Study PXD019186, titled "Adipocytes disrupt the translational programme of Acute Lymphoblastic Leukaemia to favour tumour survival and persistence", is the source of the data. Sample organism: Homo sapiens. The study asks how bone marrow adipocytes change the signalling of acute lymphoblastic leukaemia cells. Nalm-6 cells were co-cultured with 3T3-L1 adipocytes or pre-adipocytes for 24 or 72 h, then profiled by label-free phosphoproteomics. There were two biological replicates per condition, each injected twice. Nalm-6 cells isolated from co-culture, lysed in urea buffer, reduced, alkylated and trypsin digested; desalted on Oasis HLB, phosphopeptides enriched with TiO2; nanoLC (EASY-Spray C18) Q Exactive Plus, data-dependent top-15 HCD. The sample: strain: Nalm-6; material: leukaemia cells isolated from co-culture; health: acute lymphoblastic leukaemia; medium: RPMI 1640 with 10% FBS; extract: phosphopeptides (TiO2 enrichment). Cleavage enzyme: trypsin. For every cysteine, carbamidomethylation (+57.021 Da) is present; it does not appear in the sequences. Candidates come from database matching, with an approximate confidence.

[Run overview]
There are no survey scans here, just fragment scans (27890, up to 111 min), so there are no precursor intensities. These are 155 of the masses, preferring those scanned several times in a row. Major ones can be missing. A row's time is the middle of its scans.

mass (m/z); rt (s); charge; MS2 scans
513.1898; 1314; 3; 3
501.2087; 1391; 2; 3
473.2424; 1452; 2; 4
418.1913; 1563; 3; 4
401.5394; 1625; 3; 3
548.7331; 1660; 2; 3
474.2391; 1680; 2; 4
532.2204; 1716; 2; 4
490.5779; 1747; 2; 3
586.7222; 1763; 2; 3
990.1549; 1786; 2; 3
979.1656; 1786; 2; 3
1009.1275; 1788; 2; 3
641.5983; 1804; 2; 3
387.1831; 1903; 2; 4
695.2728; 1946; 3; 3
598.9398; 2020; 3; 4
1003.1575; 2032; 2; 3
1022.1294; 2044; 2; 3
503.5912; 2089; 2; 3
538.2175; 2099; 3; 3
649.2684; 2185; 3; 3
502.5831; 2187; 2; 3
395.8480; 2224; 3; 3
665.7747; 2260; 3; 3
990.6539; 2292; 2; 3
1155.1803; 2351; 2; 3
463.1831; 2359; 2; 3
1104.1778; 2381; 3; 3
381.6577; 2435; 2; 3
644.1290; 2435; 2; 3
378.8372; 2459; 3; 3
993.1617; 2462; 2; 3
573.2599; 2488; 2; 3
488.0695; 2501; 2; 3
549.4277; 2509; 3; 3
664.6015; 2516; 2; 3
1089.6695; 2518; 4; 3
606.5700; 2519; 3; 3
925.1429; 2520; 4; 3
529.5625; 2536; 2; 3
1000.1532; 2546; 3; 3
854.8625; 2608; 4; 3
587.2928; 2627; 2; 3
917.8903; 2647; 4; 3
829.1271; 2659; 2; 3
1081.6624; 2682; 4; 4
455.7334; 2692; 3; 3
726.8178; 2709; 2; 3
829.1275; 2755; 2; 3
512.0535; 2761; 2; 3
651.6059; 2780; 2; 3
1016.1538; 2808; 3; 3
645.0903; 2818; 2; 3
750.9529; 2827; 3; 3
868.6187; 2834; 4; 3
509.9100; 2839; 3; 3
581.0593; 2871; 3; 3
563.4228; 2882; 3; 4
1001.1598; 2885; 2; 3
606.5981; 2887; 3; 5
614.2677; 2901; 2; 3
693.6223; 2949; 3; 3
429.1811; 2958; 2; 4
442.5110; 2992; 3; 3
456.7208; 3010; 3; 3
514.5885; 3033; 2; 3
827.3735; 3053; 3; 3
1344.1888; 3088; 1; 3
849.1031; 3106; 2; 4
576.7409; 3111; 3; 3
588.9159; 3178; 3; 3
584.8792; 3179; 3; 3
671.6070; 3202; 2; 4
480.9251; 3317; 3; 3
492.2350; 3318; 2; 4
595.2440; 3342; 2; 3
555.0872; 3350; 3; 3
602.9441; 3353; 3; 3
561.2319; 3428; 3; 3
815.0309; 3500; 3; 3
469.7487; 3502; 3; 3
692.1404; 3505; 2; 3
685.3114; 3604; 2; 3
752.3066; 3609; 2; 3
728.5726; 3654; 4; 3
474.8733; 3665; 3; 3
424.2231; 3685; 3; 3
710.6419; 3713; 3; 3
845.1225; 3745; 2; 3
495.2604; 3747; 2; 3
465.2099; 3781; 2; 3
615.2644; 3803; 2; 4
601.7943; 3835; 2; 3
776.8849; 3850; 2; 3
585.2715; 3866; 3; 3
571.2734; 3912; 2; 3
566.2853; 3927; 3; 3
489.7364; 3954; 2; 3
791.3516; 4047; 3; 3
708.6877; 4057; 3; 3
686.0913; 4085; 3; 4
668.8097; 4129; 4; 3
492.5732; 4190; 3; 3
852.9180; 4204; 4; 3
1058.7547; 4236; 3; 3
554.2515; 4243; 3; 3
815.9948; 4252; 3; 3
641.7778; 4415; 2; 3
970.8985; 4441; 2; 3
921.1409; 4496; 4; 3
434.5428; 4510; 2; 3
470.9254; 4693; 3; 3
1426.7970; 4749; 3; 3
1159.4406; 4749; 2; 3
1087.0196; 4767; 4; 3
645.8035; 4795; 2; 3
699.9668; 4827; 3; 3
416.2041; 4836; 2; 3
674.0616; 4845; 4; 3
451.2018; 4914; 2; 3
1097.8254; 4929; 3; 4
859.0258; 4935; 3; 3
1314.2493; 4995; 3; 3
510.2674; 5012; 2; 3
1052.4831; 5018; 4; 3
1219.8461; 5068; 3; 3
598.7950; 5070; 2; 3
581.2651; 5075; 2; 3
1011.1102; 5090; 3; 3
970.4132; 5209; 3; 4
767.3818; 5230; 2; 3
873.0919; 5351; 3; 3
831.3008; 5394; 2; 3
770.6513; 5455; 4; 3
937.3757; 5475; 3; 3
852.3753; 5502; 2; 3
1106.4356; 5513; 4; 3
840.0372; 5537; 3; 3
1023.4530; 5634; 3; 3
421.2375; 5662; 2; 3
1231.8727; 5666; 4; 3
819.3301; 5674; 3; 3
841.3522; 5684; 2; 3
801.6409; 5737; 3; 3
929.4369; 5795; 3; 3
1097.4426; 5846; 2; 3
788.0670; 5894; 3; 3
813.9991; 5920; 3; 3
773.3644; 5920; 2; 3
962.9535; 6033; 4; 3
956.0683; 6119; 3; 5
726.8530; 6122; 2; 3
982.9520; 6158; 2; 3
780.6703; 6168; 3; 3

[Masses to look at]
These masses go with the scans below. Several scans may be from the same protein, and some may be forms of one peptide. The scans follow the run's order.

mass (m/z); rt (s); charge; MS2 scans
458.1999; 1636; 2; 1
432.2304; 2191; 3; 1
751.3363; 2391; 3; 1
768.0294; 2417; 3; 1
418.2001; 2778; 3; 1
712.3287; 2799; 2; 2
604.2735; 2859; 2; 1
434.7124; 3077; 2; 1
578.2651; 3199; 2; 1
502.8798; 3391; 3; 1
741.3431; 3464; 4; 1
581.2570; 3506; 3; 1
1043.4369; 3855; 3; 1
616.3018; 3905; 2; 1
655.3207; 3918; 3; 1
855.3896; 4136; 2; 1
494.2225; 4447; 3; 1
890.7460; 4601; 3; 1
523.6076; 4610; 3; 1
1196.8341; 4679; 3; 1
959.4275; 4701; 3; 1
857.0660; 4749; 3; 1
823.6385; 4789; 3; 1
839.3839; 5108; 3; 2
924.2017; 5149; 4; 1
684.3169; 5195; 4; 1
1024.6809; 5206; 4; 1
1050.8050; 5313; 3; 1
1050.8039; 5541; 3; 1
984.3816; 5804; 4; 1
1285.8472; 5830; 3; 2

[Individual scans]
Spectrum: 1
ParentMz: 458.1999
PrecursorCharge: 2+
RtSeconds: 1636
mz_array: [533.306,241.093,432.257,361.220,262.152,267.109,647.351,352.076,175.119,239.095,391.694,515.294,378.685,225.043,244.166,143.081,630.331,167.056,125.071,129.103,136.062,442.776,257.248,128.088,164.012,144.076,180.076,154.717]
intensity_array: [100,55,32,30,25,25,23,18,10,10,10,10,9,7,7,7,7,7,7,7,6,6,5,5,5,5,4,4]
Proposed peptide: S[+79.9663]TNTAVSR
Estimated probability: 65%
Also possible: ST[+79.9663]NTAVSR [35%]
What each peak is, taking the likeliest candidate:
- 175.119: y1
- 262.152: y2
- 361.220: y3
- 432.257: y4
- 515.294: y5-H2O
- 533.306: y5
- 647.351: y6

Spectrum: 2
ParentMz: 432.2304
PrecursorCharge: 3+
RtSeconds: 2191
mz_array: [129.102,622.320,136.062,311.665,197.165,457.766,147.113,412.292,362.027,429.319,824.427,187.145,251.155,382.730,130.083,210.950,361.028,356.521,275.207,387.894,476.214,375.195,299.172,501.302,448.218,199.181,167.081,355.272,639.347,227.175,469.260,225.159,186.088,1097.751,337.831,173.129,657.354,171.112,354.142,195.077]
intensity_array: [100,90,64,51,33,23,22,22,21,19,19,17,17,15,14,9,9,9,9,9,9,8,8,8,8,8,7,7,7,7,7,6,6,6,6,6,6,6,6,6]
Proposed peptide: KILGQSS[+79.9663]PEKK
Estimated probability: 60%
Also possible: KILGQS[+79.9663]SPEKK [30%]
What each peak is, taking the likeliest candidate:
- 129.102: y1-H2O
- 147.113: y1
- 225.159: b2-NH3
- 251.155: y4^2+
- 275.207: y2
- 355.272: b3
- 412.292: b4
- 501.302: y4
- 657.354: y6-H3PO4

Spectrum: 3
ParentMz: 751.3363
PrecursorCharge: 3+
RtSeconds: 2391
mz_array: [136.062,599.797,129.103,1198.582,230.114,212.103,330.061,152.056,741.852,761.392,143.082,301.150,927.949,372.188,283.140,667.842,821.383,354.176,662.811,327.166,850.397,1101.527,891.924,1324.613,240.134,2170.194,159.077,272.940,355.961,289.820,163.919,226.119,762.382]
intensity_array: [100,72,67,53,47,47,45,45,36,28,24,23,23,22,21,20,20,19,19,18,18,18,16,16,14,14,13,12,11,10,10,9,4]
Proposed peptide: AASAAAASAASGS[+79.9663]PGPGEGSAGGEKR
Estimated probability: 85%
Also possible: another sequence or form [15%]
What each peak is:
- 143.082: b2
- 159.077: int. AS
- 212.103: b3-H2O
- 230.114: b3
- 283.140: b4-H2O
- 301.150: b4
- 354.176: b5-H2O
- 372.188: b5
- 599.797: y13^2+
- 662.811: y15-H3PO4^2+
- 741.852: y17-H3PO4^2+
- 761.392: y8
- 891.924: y21-H3PO4^2+
- 1101.527: y12
- 1198.582: y13
- 1324.613: y15-H3PO4

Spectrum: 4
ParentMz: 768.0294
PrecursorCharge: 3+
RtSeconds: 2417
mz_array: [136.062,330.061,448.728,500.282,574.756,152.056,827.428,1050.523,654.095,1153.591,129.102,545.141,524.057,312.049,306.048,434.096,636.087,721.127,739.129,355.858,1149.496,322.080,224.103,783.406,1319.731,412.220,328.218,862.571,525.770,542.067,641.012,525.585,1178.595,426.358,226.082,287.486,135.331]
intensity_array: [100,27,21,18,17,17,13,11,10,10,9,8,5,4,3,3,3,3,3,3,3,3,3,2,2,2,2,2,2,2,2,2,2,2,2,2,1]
Proposed peptide: none found

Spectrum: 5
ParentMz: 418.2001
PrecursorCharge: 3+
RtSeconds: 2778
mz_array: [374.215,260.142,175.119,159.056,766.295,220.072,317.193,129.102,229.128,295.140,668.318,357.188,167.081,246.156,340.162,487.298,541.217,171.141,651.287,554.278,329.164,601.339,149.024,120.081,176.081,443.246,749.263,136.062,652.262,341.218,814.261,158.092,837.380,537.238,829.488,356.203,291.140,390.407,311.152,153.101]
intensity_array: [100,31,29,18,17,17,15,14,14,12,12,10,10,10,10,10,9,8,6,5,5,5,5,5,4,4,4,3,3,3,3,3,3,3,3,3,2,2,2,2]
Proposed peptide: KMS[+79.9663]PQNIGAAR
Estimated probability: 99%
What each peak is:
- 158.092: y1-NH3
- 175.119: y1
- 229.128: y2-NH3
- 246.156: y2
- 260.142: b2
- 317.193: y3
- 329.164: b3-H3PO4
- 340.162: int. PQN
- 356.203: y4-H2O
- 357.188: y4-NH3
- 374.215: y4
- 487.298: y5
- 554.278: b5-H3PO4
- 601.339: y6
- 668.318: b6-H3PO4
- 749.263: b6-NH3
- 766.295: b6

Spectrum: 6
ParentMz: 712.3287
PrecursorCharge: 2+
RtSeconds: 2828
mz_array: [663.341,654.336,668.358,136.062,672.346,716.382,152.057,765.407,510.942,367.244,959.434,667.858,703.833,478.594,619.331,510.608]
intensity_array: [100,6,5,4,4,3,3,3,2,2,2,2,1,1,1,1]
Proposed peptide: IPRPS[+79.9663]VSQGCSR
Estimated probability: 20%
Also possible: IPRPSVS[+79.9663]QGCSR [20%]; IPRPSVSQGCS[+79.9663]R [15%]; another sequence or form [45%]
What each peak is, taking the likeliest candidate:
- 367.244: b3
- 663.341: prec-H3PO4^2+
- 959.434: y9-H3PO4

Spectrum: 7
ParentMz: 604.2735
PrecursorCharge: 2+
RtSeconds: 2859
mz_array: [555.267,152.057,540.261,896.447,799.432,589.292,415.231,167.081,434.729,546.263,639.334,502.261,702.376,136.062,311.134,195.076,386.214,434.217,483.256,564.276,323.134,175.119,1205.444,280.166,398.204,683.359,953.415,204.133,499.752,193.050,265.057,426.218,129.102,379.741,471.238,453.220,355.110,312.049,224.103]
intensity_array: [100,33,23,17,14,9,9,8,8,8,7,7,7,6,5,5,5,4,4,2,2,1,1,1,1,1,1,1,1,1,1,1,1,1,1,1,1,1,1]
Proposed peptide: SGPS[+79.9663]PLSSPNGK
Estimated probability: 99%
What each peak is:
- 129.102: y1-H2O
- 204.133: y2
- 224.103: b3-H2O
- 311.134: b4-H3PO4
- 398.204: y4-NH3
- 415.231: y4
- 434.729: y9-H3PO4^2+
- 483.256: y10-H3PO4^2+
- 502.261: y5
- 589.292: y6
- 702.376: y7
- 799.432: y8

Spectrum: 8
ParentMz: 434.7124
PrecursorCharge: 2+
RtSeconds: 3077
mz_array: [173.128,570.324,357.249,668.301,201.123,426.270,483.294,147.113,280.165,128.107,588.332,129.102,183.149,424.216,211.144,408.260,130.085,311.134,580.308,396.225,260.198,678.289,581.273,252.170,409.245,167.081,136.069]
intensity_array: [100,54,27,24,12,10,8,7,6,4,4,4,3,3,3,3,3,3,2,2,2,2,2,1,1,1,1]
Proposed peptide: SLSGS[+79.9663]PLK
Estimated probability: 99%
What each peak is:
- 129.102: y1-H2O
- 130.085: y1-NH3
- 147.113: y1
- 173.128: a2
- 183.149: int. PL-CO
- 201.123: b2
- 211.144: int. PL
- 260.198: y2
- 357.249: y3
- 426.270: y4-H3PO4
- 483.294: y5-H3PO4
- 570.324: y6-H3PO4
- 581.273: y5
- 668.301: y6

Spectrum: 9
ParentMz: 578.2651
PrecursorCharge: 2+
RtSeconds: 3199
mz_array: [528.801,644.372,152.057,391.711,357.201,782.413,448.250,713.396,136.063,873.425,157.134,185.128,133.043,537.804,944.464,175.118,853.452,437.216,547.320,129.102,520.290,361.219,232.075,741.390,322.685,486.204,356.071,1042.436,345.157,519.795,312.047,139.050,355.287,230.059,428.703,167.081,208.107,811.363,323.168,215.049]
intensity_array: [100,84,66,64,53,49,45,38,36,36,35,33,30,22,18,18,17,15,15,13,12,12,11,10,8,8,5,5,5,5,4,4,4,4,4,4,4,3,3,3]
Proposed peptide: IACS[+79.9663]PVSSVR
Estimated probability: 99%
What each peak is:
- 133.043: imm(C(cam))
- 157.134: a2
- 175.118: y1
- 185.128: b2
- 232.075: int. AC
- 322.685: y6^2+
- 345.157: b3
- 357.201: y7-H3PO4^2+
- 361.219: y3
- 437.216: y8-H3PO4^2+
- 448.250: y4
- 486.204: y8^2+
- 547.320: y5
- 644.372: y6
- 713.396: y7-H3PO4
- 811.363: y7
- 873.425: y8-H3PO4
- 944.464: y9-H3PO4
- 1042.436: y9

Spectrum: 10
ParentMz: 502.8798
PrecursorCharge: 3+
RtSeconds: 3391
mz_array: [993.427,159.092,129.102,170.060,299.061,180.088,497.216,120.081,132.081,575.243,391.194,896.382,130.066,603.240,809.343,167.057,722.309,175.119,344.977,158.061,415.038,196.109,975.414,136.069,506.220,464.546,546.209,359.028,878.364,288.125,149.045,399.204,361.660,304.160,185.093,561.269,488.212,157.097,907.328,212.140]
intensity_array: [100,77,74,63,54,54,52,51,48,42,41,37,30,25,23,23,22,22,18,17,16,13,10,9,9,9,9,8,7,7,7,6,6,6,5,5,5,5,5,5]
Proposed peptide: WTKPSSFS[+79.9663]DSER
Estimated probability: 99%
What each peak is:
- 120.081: imm(F)
- 157.097: int. PS-CO
- 159.092: imm(W)
- 175.119: y1
- 185.093: int. PS
- 288.125: y5-H3PO4^2+
- 304.160: y2
- 361.660: y6-H3PO4^2+
- 391.194: y3
- 399.204: b3-NH3
- 488.212: y4-H2O
- 497.216: y9-H3PO4^2+
- 506.220: y4
- 546.209: y9^2+
- 561.269: y10-H3PO4^2+
- 575.243: y5-H3PO4
- 722.309: y6-H3PO4
- 809.343: y7-H3PO4
- 896.382: y8-H3PO4
- 907.328: y7
- 993.427: y9-H3PO4

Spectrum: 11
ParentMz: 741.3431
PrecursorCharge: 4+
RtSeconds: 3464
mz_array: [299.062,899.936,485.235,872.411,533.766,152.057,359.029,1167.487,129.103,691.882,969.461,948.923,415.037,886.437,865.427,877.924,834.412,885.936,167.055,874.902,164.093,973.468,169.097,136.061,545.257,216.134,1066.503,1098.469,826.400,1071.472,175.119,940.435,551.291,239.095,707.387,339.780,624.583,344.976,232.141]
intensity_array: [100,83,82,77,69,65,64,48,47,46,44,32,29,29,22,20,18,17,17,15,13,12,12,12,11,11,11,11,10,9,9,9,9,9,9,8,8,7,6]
Proposed peptide: S[+79.9663]PRPQQDPARPQEPTMPPPETPSEGR
Estimated probability: 60%
Also possible: another sequence or form [40%]
What each peak is:
- 169.097: int. PA
- 175.119: y1
- 232.141: y2
- 485.235: y9^2+
- 533.766: y10^2+
- 834.412: b15-H3PO4^2+
- 872.411: y8
- 874.902: b15-NH3^2+
- 899.936: b16-H3PO4^2+
- 948.923: b16^2+
- 969.461: y9
- 1066.503: y10

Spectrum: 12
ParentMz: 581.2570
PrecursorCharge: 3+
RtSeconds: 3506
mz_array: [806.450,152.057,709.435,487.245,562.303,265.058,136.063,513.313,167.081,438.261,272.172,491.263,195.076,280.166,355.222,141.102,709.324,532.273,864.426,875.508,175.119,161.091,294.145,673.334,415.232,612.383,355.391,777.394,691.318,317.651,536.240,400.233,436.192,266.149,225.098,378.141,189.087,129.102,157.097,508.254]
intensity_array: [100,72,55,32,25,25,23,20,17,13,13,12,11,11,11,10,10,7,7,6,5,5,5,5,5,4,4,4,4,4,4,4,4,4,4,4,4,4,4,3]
Proposed peptide: S[+79.9663]PLGGGGGSGASSQAACLK
Estimated probability: 90%
What each peak is:
- 129.102: y1-H2O
- 167.081: b2-H3PO4
- 265.058: b2
- 280.166: b3-H3PO4
- 378.141: b3
- 491.263: y4
- 508.254: b7-H3PO4
- 562.303: y5
- 673.334: y6-NH3
- 709.324: b10-H3PO4
- 777.394: y7
- 864.426: y8

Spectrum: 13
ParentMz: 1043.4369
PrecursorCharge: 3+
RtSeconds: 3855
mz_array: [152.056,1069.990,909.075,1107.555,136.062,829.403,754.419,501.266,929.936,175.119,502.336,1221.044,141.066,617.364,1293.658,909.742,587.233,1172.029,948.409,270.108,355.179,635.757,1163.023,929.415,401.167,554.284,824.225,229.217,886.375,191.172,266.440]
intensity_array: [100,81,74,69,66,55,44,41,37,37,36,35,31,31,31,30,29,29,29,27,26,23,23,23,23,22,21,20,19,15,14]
Proposed peptide: GTEPSTDGETS[+79.9663]EAESNYSVSEHHDTILR
Estimated probability: 50%
Also possible: GTEPSTDGET[+79.9663]SEAESNYSVSEHHDTILR [25%]; GT[+79.9663]EPSTDGETSEAESNYSVSEHHDTILR [5%]; another sequence or form [20%]
What each peak is, taking the likeliest candidate:
- 141.066: b2-H2O
- 175.119: y1
- 270.108: b3-H2O
- 401.167: int. PSTD
- 502.336: y4
- 554.284: y9^2+
- 587.233: int. PSTDGE
- 617.364: y5
- 754.419: y6
- 829.403: y14^2+
- 1107.555: y9
- 1172.029: y21-H3PO4^2+
- 1293.658: y11

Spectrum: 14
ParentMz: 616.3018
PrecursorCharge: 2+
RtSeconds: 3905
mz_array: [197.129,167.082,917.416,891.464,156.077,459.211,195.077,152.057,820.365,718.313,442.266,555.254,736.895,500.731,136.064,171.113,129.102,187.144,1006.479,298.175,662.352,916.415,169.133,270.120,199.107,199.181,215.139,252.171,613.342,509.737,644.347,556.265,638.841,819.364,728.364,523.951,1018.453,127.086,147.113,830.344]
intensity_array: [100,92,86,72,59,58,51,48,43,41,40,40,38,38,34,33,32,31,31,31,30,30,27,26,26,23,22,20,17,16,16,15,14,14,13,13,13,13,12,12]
Proposed peptide: no peptide assigned

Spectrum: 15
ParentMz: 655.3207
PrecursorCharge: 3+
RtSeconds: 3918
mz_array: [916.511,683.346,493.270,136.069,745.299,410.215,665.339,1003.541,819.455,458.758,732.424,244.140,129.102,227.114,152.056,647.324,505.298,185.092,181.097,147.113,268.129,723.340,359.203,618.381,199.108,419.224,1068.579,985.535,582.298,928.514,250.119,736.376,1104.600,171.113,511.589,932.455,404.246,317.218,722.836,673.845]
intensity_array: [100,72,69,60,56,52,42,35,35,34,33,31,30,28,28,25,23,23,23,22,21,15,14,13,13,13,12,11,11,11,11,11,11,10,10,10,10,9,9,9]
Proposed peptide: SRPSPGTPTS[+79.9663]PSNLTSGLK
Estimated probability: 60%
Also possible: SRPS[+79.9663]PGTPTSPSNLTSGLK [15%]; SRPSPGT[+79.9663]PTSPSNLTSGLK [10%]; SRPSPGTPT[+79.9663]SPSNLTSGLK [10%]
What each peak is, taking the likeliest candidate:
- 129.102: y1-H2O
- 147.113: y1
- 171.113: int. GL
- 181.097: int. TP-H2O
- 185.092: int. PS
- 199.108: int. TP
- 227.114: b2-NH3
- 244.140: b2
- 317.218: y3
- 404.246: y4
- 410.215: b4-H2O
- 458.758: y9^2+
- 493.270: y10-H3PO4^2+
- 505.298: y5
- 582.298: b6
- 618.381: y6
- 665.339: b7-H2O
- 683.346: b7
- 732.424: y7
- 819.455: y8
- 916.511: y9
- 985.535: y10-H3PO4

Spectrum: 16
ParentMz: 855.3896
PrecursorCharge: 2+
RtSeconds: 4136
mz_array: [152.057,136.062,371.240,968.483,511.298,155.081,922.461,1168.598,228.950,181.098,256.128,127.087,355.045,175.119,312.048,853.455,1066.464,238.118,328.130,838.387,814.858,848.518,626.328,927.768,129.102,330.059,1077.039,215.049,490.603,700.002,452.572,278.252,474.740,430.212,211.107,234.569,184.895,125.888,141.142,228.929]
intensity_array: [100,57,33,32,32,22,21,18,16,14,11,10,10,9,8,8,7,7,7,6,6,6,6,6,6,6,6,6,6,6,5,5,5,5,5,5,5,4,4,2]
Proposed peptide: GPTSTSIDNIDGT[+79.9663]PVR
Estimated probability: 50%
Also possible: another sequence or form [50%]
What each peak is:
- 127.087: a2
- 155.081: b2
- 175.119: y1
- 238.118: b3-H2O
- 256.128: b3
- 371.240: y3
- 511.298: y5-H3PO4
- 626.328: y6-H3PO4
- 853.455: y8-H3PO4
- 1066.464: y9
- 1168.598: y11-H3PO4

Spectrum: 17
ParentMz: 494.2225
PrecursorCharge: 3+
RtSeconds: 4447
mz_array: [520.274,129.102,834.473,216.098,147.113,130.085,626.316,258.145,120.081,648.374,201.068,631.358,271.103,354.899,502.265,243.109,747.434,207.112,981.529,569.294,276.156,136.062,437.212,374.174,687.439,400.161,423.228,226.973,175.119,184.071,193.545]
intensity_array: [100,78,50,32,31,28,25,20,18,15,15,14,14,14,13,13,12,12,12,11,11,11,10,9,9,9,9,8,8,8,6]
Proposed peptide: MNS[+79.9663]SFSVKPFEK
Estimated probability: 75%
Also possible: MNSS[+79.9663]FSVKPFEK [20%]
What each peak is, taking the likeliest candidate:
- 120.081: imm(F)
- 129.102: y1-H2O
- 130.085: y1-NH3
- 147.113: y1
- 258.145: y2-H2O
- 276.156: y2
- 374.174: int. PFE
- 423.228: y3
- 502.265: y4-H2O
- 520.274: y4
- 569.294: y10-H3PO4^2+
- 626.316: y11-H3PO4^2+
- 648.374: y5
- 747.434: y6
- 834.473: y7
- 981.529: y8

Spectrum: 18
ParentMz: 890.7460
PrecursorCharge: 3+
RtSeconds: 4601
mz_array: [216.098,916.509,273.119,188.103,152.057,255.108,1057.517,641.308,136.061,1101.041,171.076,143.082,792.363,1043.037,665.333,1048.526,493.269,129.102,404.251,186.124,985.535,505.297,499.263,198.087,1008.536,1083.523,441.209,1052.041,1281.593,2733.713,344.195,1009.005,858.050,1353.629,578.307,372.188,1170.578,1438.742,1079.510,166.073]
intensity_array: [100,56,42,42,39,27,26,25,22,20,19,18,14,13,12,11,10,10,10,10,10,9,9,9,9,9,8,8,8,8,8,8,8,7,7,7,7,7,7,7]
Proposed peptide: NTGVSPASRPS[+79.9663]PGTPTS[+79.9663]PSNLTSGLK
Estimated probability: 70%
Also possible: NTGVSPAS[+79.9663]RPSPGTPTS[+79.9663]PSNLTSGLK [15%]; NTGVSPASRPSPGT[+79.9663]PTS[+79.9663]PSNLTSGLK [5%]
What each peak is, taking the likeliest candidate:
- 129.102: y1-H2O
- 188.103: a2
- 198.087: b2-H2O
- 216.098: b2
- 255.108: b3-H2O
- 273.119: b3
- 344.195: a4
- 372.188: b4
- 404.251: y4
- 441.209: b5-H2O
- 493.269: y10-H3PO4^2+
- 505.297: y5
- 641.308: y12^2+
- 916.509: y9
- 985.535: y10-H3PO4
- 1057.517: y21-H3PO4^2+
- 1101.041: y22-H3PO4^2+
- 1438.742: y15-H3PO4

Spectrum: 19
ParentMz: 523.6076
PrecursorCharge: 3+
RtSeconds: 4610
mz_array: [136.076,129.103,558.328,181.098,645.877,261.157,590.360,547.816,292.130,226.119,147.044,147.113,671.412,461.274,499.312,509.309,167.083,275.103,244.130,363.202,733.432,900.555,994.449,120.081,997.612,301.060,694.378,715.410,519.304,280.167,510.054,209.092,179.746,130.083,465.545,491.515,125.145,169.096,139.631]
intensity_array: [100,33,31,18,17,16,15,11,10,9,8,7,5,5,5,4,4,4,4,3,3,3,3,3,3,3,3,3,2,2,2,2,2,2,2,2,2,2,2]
Proposed peptide: YQLS[+79.9663]PTKLPSINK
Estimated probability: 99%
What each peak is:
- 129.103: y1-H2O
- 136.076: imm(Y)
- 147.113: y1
- 244.130: y2-NH3
- 261.157: y2
- 275.103: b2-NH3
- 292.130: b2
- 461.274: y4
- 499.312: y9^2+
- 558.328: y5
- 590.360: y11-H3PO4^2+
- 671.412: y6
- 694.378: y12-H2O^2+
- 900.555: y8
- 997.612: y9

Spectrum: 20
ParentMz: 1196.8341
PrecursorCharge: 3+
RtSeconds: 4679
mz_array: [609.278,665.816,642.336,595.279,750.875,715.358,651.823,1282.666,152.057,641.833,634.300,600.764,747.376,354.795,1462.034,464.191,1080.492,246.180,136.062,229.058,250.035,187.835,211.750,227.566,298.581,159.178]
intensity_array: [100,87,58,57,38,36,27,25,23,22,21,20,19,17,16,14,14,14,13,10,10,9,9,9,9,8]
Proposed peptide: EVSHAGASMSSASSDTGMSPSSSS[+79.9663]PPQNVLAVECR at M+1
Estimated probability: 15%
Also possible: EVSHAGASMSSASSDTGMS[+79.9663]PSSSSPPQNVLAVECR at M+1 [10%]; another sequence or form [75%]
What each peak is, taking the likeliest candidate:
- 464.191: y3
- 634.300: y5
- 641.833: y11^2+
- 642.336: y11^2+ isotope
- 747.376: y6
- 1282.666: y11

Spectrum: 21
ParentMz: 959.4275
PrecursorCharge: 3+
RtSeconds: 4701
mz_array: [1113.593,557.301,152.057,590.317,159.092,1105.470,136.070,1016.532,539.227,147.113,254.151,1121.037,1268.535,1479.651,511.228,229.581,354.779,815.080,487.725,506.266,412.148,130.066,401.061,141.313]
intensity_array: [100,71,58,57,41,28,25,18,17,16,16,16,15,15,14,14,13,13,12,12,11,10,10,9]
Proposed peptide: DASQHPDPAWYQT[+79.9663]WPGPGSKPSASTK
Estimated probability: 85%
Also possible: DASQHPDPAWY[+79.9663]QTWPGPGSKPSASTK [5%]
What each peak is, taking the likeliest candidate:
- 147.113: y1
- 159.092: y3-H2O^2+
- 511.228: a5
- 539.227: b5
- 557.301: y12^2+
- 590.317: y6
- 1016.532: y11
- 1105.470: b10
- 1113.593: y12
- 1268.535: b11

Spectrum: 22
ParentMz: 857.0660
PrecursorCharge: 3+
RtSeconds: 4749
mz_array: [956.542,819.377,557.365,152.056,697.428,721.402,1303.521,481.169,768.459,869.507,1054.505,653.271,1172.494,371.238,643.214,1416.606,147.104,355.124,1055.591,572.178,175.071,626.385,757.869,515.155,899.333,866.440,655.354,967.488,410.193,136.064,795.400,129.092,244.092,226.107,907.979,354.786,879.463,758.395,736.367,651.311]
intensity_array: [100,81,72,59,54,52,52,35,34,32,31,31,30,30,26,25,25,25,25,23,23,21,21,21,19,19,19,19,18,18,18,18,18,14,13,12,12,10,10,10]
Proposed peptide: SSSSSSQPEHSAMLVSTAAS[+79.9663]PSLIK
Estimated probability: 90%
What each peak is:
- 175.071: b2
- 244.092: b3-H2O
- 557.365: y5
- 626.385: y6-H3PO4
- 653.271: int. PEHSAM
- 697.428: y7-H3PO4
- 768.459: y8-H3PO4
- 795.400: y7
- 866.440: y8
- 869.507: y9-H3PO4
- 956.542: y10-H3PO4
- 967.488: y9
- 1054.505: y10
- 1172.494: b12
- 1303.521: b13
- 1416.606: b14

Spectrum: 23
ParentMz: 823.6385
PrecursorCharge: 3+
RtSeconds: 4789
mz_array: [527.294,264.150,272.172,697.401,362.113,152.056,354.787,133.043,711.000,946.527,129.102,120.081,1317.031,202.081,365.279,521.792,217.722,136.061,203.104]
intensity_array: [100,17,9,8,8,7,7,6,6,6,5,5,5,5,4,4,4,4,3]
Proposed peptide: SNCLGTDEDSQDS[+79.9663]S[+79.9663]DGIPSAPR at M+1
Estimated probability: 15%
Also possible: SNCLGTDEDS[+79.9663]QDSS[+79.9663]DGIPSAPR at M+1 [15%]; SNCLGTDEDS[+79.9663]QDS[+79.9663]SDGIPSAPR at M+1 [10%]; SNCLGT[+79.9663]DEDSQDSS[+79.9663]DGIPSAPR at M+1 [5%]; another sequence or form [55%]
What each peak is, taking the likeliest candidate:
- 133.043: imm(C(cam))
- 202.081: b2
- 264.150: y5^2+
- 272.172: y2
- 362.113: b3
- 527.294: y5
- 697.401: y7

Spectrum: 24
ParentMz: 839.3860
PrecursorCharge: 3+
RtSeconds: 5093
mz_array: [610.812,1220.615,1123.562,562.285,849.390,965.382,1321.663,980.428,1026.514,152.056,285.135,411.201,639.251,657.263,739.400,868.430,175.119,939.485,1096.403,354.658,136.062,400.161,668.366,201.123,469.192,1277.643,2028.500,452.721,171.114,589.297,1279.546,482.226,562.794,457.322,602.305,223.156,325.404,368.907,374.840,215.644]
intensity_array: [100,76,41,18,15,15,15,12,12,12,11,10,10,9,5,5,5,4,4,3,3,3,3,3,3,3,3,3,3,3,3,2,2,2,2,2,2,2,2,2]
Proposed peptide: FHDTSS[+79.9663]PLMVTPPSAEAHWAVR
Estimated probability: 65%
Also possible: FHDTS[+79.9663]SPLMVTPPSAEAHWAVR [25%]; FHDT[+79.9663]SSPLMVTPPSAEAHWAVR [10%]
What each peak is, taking the likeliest candidate:
- 171.114: int. AV
- 175.119: y1
- 201.123: int. VT
- 285.135: b2
- 400.161: b3
- 482.226: int. PPSAE
- 562.285: y10^2+
- 610.812: y11^2+
- 657.263: b6-H3PO4
- 668.366: y5
- 739.400: y6
- 939.485: y8
- 965.382: b8
- 1026.514: y9
- 1123.562: y10
- 1220.615: y11
- 1321.663: y12

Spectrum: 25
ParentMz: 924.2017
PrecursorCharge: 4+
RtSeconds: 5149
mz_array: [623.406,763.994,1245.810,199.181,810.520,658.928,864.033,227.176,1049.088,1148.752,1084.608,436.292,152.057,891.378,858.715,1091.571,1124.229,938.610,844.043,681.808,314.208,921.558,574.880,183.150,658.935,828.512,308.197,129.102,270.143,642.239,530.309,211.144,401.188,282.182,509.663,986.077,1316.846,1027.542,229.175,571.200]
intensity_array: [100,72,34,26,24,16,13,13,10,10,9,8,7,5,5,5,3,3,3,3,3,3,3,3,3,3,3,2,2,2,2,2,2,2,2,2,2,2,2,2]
Proposed peptide: ILSS[+79.9663]MGNDDKSSIAGS[+79.9663]EDAEPLAPPIKPIKPVTR
Estimated probability: 35%
Also possible: ILSSMGNDDKS[+79.9663]SIAGS[+79.9663]EDAEPLAPPIKPIKPVTR [25%]; ILSSMGNDDKSS[+79.9663]IAGS[+79.9663]EDAEPLAPPIKPIKPVTR [25%]; another sequence or form [15%]
What each peak is, taking the likeliest candidate:
- 183.150: int. PL-CO
- 199.181: a2
- 211.144: int. PL
- 227.176: b2
- 282.182: int. PLA
- 308.197: int. PPI
- 314.208: b3
- 436.292: int. PPIK
- 509.663: y14^3+
- 574.880: y10^2+
- 623.406: y11^2+
- 658.928: y12^2+
- 763.994: y14^2+
- 810.520: y7
- 828.512: y15^2+
- 864.033: y16^2+
- 921.558: y17^2+
- 938.610: y8
- 986.077: y18^2+
- 1049.088: y20-H3PO4^2+
- 1084.608: y21-H3PO4^2+
- 1148.752: y10
- 1245.810: y11
- 1316.846: y12

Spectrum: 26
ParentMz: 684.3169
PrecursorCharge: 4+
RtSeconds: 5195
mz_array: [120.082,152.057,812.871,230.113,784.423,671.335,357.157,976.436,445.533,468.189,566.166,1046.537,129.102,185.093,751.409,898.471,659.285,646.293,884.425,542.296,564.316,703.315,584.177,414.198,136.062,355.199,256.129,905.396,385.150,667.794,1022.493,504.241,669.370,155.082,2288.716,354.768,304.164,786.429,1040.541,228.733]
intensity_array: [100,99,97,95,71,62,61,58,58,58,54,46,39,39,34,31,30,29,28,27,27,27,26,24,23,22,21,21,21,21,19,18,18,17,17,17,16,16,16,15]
Proposed peptide: SPVIGS[+79.9663]EVFLPNSNHVASGAGEAEER at M+1
Estimated probability: 55%
Also possible: S[+79.9663]PVIGSEVFLPNSNHVASGAGEAEER at M+1 [35%]
What each peak is, taking the likeliest candidate:
- 120.082: imm(F)
- 185.093: b2
- 304.164: y2
- 504.241: y4
- 751.409: b8-H3PO4
- 812.871: y16^2+
- 898.471: b9-H3PO4
- 905.396: y9
- 976.436: y10
- 1022.493: b20^2+

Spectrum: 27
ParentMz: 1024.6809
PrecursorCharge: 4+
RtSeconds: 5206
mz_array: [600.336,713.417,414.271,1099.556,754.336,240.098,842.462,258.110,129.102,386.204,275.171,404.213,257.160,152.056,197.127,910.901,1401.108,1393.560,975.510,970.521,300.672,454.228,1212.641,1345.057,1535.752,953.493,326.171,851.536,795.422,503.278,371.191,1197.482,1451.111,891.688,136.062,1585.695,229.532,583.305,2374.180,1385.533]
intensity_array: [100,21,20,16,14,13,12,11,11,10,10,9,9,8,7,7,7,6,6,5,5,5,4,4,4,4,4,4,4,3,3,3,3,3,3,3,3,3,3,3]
Proposed peptide: LKNGFPHPEPDCNPSEAASEES[+79.9663]NS[+79.9663]EIEQEIPVEQK
Estimated probability: 40%
Also possible: LKNGFPHPEPDCNPSEAAS[+79.9663]EES[+79.9663]NSEIEQEIPVEQK [10%]; LKNGFPHPEPDCNPS[+79.9663]EAASEES[+79.9663]NSEIEQEIPVEQK [10%]; LKNGFPHPEPDCNPS[+79.9663]EAAS[+79.9663]EESNSEIEQEIPVEQK [10%]; another sequence or form [30%]
What each peak is, taking the likeliest candidate:
- 129.102: y1-H2O
- 197.127: int. PV
- 240.098: int. EQ-H2O
- 257.160: y2-H2O
- 258.110: int. EQ
- 275.171: y2
- 300.672: y5^2+
- 326.171: int. PVE
- 371.191: int. IEQ
- 386.204: y3-H2O
- 404.213: y3
- 454.228: int. PVEQ
- 503.278: y4
- 583.305: y5-NH3
- 600.336: y5
- 713.417: y6
- 842.462: y7
- 910.901: y15-H3PO4^2+
- 953.493: y8-NH3
- 970.521: y8
- 1099.556: y9
- 1212.641: y10
- 1393.560: b25-H3PO4^2+
- 1585.695: b14-H2O

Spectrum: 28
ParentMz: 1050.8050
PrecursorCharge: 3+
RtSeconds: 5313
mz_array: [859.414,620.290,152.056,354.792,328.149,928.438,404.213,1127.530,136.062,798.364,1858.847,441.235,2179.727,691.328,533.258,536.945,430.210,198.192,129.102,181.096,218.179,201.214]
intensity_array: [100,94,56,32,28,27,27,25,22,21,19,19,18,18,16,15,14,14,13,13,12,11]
Proposed peptide: VEGSPTEEANLPTELQDNSLS[+79.9663]PAASEAGEK
Estimated probability: 55%
Also possible: another sequence or form [45%]
What each peak is:
- 129.102: y1-H2O
- 328.149: int. PTE
- 404.213: y4
- 430.210: y9^2+
- 441.235: int. LPTE
- 533.258: y5
- 620.290: y6
- 691.328: y7
- 859.414: y9
- 928.438: y10-H3PO4
- 1127.530: b11

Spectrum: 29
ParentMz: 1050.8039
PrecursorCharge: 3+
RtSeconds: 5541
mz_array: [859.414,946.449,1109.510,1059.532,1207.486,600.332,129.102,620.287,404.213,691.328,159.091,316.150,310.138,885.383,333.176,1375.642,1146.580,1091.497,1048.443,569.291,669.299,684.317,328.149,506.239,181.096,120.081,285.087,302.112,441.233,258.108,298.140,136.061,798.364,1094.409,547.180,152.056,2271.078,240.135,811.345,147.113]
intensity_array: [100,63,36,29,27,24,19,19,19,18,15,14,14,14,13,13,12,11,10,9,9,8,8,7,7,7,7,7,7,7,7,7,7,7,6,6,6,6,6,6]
Proposed peptide: VEGS[+79.9663]PTEEANLPTELQDNSLSPAASEAGEK
Estimated probability: 75%
Also possible: VEGSPT[+79.9663]EEANLPTELQDNSLSPAASEAGEK [10%]
What each peak is, taking the likeliest candidate:
- 129.102: y1-H2O
- 147.113: y1
- 240.135: int. PAA
- 258.108: int. EAG
- 310.138: int. PTE-H2O
- 316.150: y3-NH3
- 328.149: int. PTE
- 333.176: y3
- 404.213: y4
- 441.233: int. LPTE
- 569.291: int. PTELQ
- 620.287: y6
- 684.317: int. PTELQD
- 691.328: y7
- 811.345: b8-H3PO4
- 859.414: y9
- 946.449: y10
- 1059.532: y11
- 1094.409: b10
- 1109.510: b11-H3PO4
- 1146.580: y12
- 1207.486: b11
- 1375.642: y14
Probable second peptide in the scan: WDFDTQEEYSEYMNNK [z=2] - b2 302.112, y4 506.239, y5 669.299, y7 885.383, y8 1048.443

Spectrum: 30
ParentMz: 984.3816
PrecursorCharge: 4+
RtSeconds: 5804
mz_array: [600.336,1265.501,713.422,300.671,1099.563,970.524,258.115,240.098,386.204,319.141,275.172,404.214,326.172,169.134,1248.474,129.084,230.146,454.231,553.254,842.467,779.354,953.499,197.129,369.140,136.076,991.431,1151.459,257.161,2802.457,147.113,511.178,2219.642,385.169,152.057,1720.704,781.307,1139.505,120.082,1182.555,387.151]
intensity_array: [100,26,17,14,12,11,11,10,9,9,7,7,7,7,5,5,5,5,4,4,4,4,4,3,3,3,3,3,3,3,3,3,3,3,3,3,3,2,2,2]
Proposed peptide: NGFPHPEPDCNPSEAAS[+79.9663]EES[+79.9663]NS[+79.9663]EIEQEIPVEQK
Estimated probability: 55%
Also possible: NGFPHPEPDCNPS[+79.9663]EAAS[+79.9663]EESNS[+79.9663]EIEQEIPVEQK [10%]; NGFPHPEPDCNPS[+79.9663]EAASEES[+79.9663]NS[+79.9663]EIEQEIPVEQK [10%]; NGFPHPEPDCNPS[+79.9663]EAAS[+79.9663]EES[+79.9663]NSEIEQEIPVEQK [10%]; another sequence or form [15%]
What each peak is, taking the likeliest candidate:
- 120.082: imm(F)
- 147.113: y1
- 169.134: int. PV-CO
- 197.129: int. PV
- 257.161: y2-H2O
- 275.172: y2
- 300.671: y5^2+
- 319.141: b3
- 326.172: int. PVE
- 369.140: int. EQE-H2O
- 386.204: y3-H2O
- 387.151: int. EQE
- 404.214: y3
- 454.231: int. PVEQ
- 553.254: b5
- 600.336: y5
- 713.422: y6
- 779.354: b7
- 781.307: b14-NH3^2+
- 842.467: y7
- 953.499: y8-NH3
- 970.524: y8
- 991.431: b9
- 1099.563: y9
- 1151.459: b10
- 1248.474: b11-NH3
- 1265.501: b11
- 1720.704: b16

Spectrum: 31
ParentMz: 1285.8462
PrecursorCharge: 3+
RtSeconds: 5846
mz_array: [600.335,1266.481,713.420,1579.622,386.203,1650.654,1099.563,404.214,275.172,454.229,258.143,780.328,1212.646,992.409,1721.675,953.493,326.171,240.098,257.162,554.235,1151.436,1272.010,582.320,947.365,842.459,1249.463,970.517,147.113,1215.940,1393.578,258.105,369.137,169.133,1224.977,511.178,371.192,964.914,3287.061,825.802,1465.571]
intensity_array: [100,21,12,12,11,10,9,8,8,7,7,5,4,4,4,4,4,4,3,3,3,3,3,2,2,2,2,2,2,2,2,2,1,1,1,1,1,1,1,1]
Proposed peptide: no confident match

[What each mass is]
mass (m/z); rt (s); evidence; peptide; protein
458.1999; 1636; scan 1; S[+79.9663]TNTAVSR (site uncertain); ARGLU1
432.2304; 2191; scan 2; KILGQSS[+79.9663]PEKK (site uncertain); ARID4A
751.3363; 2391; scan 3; AASAAAASAASGS[+79.9663]PGPGEGSAGGEKR; TRIM28
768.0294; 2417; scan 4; unlabelled; -
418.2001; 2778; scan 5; KMS[+79.9663]PQNIGAAR; ARID5B
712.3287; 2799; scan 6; IPRPS[+79.9663]VSQGCSR (only a guess); CLASP2, if the peptide is right
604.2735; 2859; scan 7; SGPS[+79.9663]PLSSPNGK; ANKRD17
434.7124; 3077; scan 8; SLSGS[+79.9663]PLK; BAZ1B
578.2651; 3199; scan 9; IACS[+79.9663]PVSSVR; DNTTIP2
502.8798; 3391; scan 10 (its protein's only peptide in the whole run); WTKPSSFS[+79.9663]DSER; LEMD2 (rests on one peptide)
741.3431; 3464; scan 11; S[+79.9663]PRPQQDPARPQEPTMPPPETPSEGR (uncertain); PML, if the peptide is right
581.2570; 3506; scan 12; S[+79.9663]PLGGGGGSGASSQAACLK; MSL1
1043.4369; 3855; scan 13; GTEPSTDGETS[+79.9663]EAESNYSVSEHHDTILR (uncertain); DNTTIP2, if the peptide is right
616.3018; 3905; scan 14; unlabelled; -
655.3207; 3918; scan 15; SRPSPGTPTS[+79.9663]PSNLTSGLK (site uncertain); RPRD2
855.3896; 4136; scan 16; GPTSTSIDNIDGT[+79.9663]PVR (uncertain); RPRD2, if the peptide is right
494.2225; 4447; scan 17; MNS[+79.9663]SFSVKPFEK (site uncertain); DENND4A
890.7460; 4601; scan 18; NTGVSPASRPS[+79.9663]PGTPTS[+79.9663]PSNLTSGLK (site uncertain); RPRD2
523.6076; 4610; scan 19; YQLS[+79.9663]PTKLPSINK; NBN
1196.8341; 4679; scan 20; EVSHAGASMSSASSDTGMSPSSSS[+79.9663]PPQNVLAVECR at M+1 (only a guess); ARID4A, if the peptide is right
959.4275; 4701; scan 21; DASQHPDPAWYQT[+79.9663]WPGPGSKPSASTK (site uncertain); SORBS3
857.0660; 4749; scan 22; SSSSSSQPEHSAMLVSTAAS[+79.9663]PSLIK; TMPO
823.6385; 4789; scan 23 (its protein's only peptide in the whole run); SNCLGTDEDSQDS[+79.9663]S[+79.9663]DGIPSAPR at M+1 (only a guess); KAT5, if the peptide is right (rests on one peptide)
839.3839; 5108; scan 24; FHDTSS[+79.9663]PLMVTPPSAEAHWAVR (site uncertain); EPS15L1
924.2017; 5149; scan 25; ILSS[+79.9663]MGNDDKSSIAGS[+79.9663]EDAEPLAPPIKPIKPVTR (site uncertain); KMT2A
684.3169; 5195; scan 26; SPVIGS[+79.9663]EVFLPNSNHVASGAGEAEER at M+1 (site uncertain); PML
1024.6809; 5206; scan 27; LKNGFPHPEPDCNPSEAASEES[+79.9663]NS[+79.9663]EIEQEIPVEQK (only a guess); DDX21, if the peptide is right
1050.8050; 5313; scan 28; VEGSPTEEANLPTELQDNSLS[+79.9663]PAASEAGEK (uncertain); LRBA, if the peptide is right
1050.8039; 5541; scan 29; VEGS[+79.9663]PTEEANLPTELQDNSLSPAASEAGEK (site uncertain); LRBA
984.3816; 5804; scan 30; NGFPHPEPDCNPSEAAS[+79.9663]EES[+79.9663]NS[+79.9663]EIEQEIPVEQK (site uncertain); DDX21
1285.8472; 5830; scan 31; unlabelled; -

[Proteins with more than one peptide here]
- Scans 15 and 18: 2 peptides of Regulation of nuclear pre-mRNA domain-containing protein 2 (RPRD2, Q5VT52). These scans cover residues 469-494 of its 1461 residues. Scan 16 may belong here too.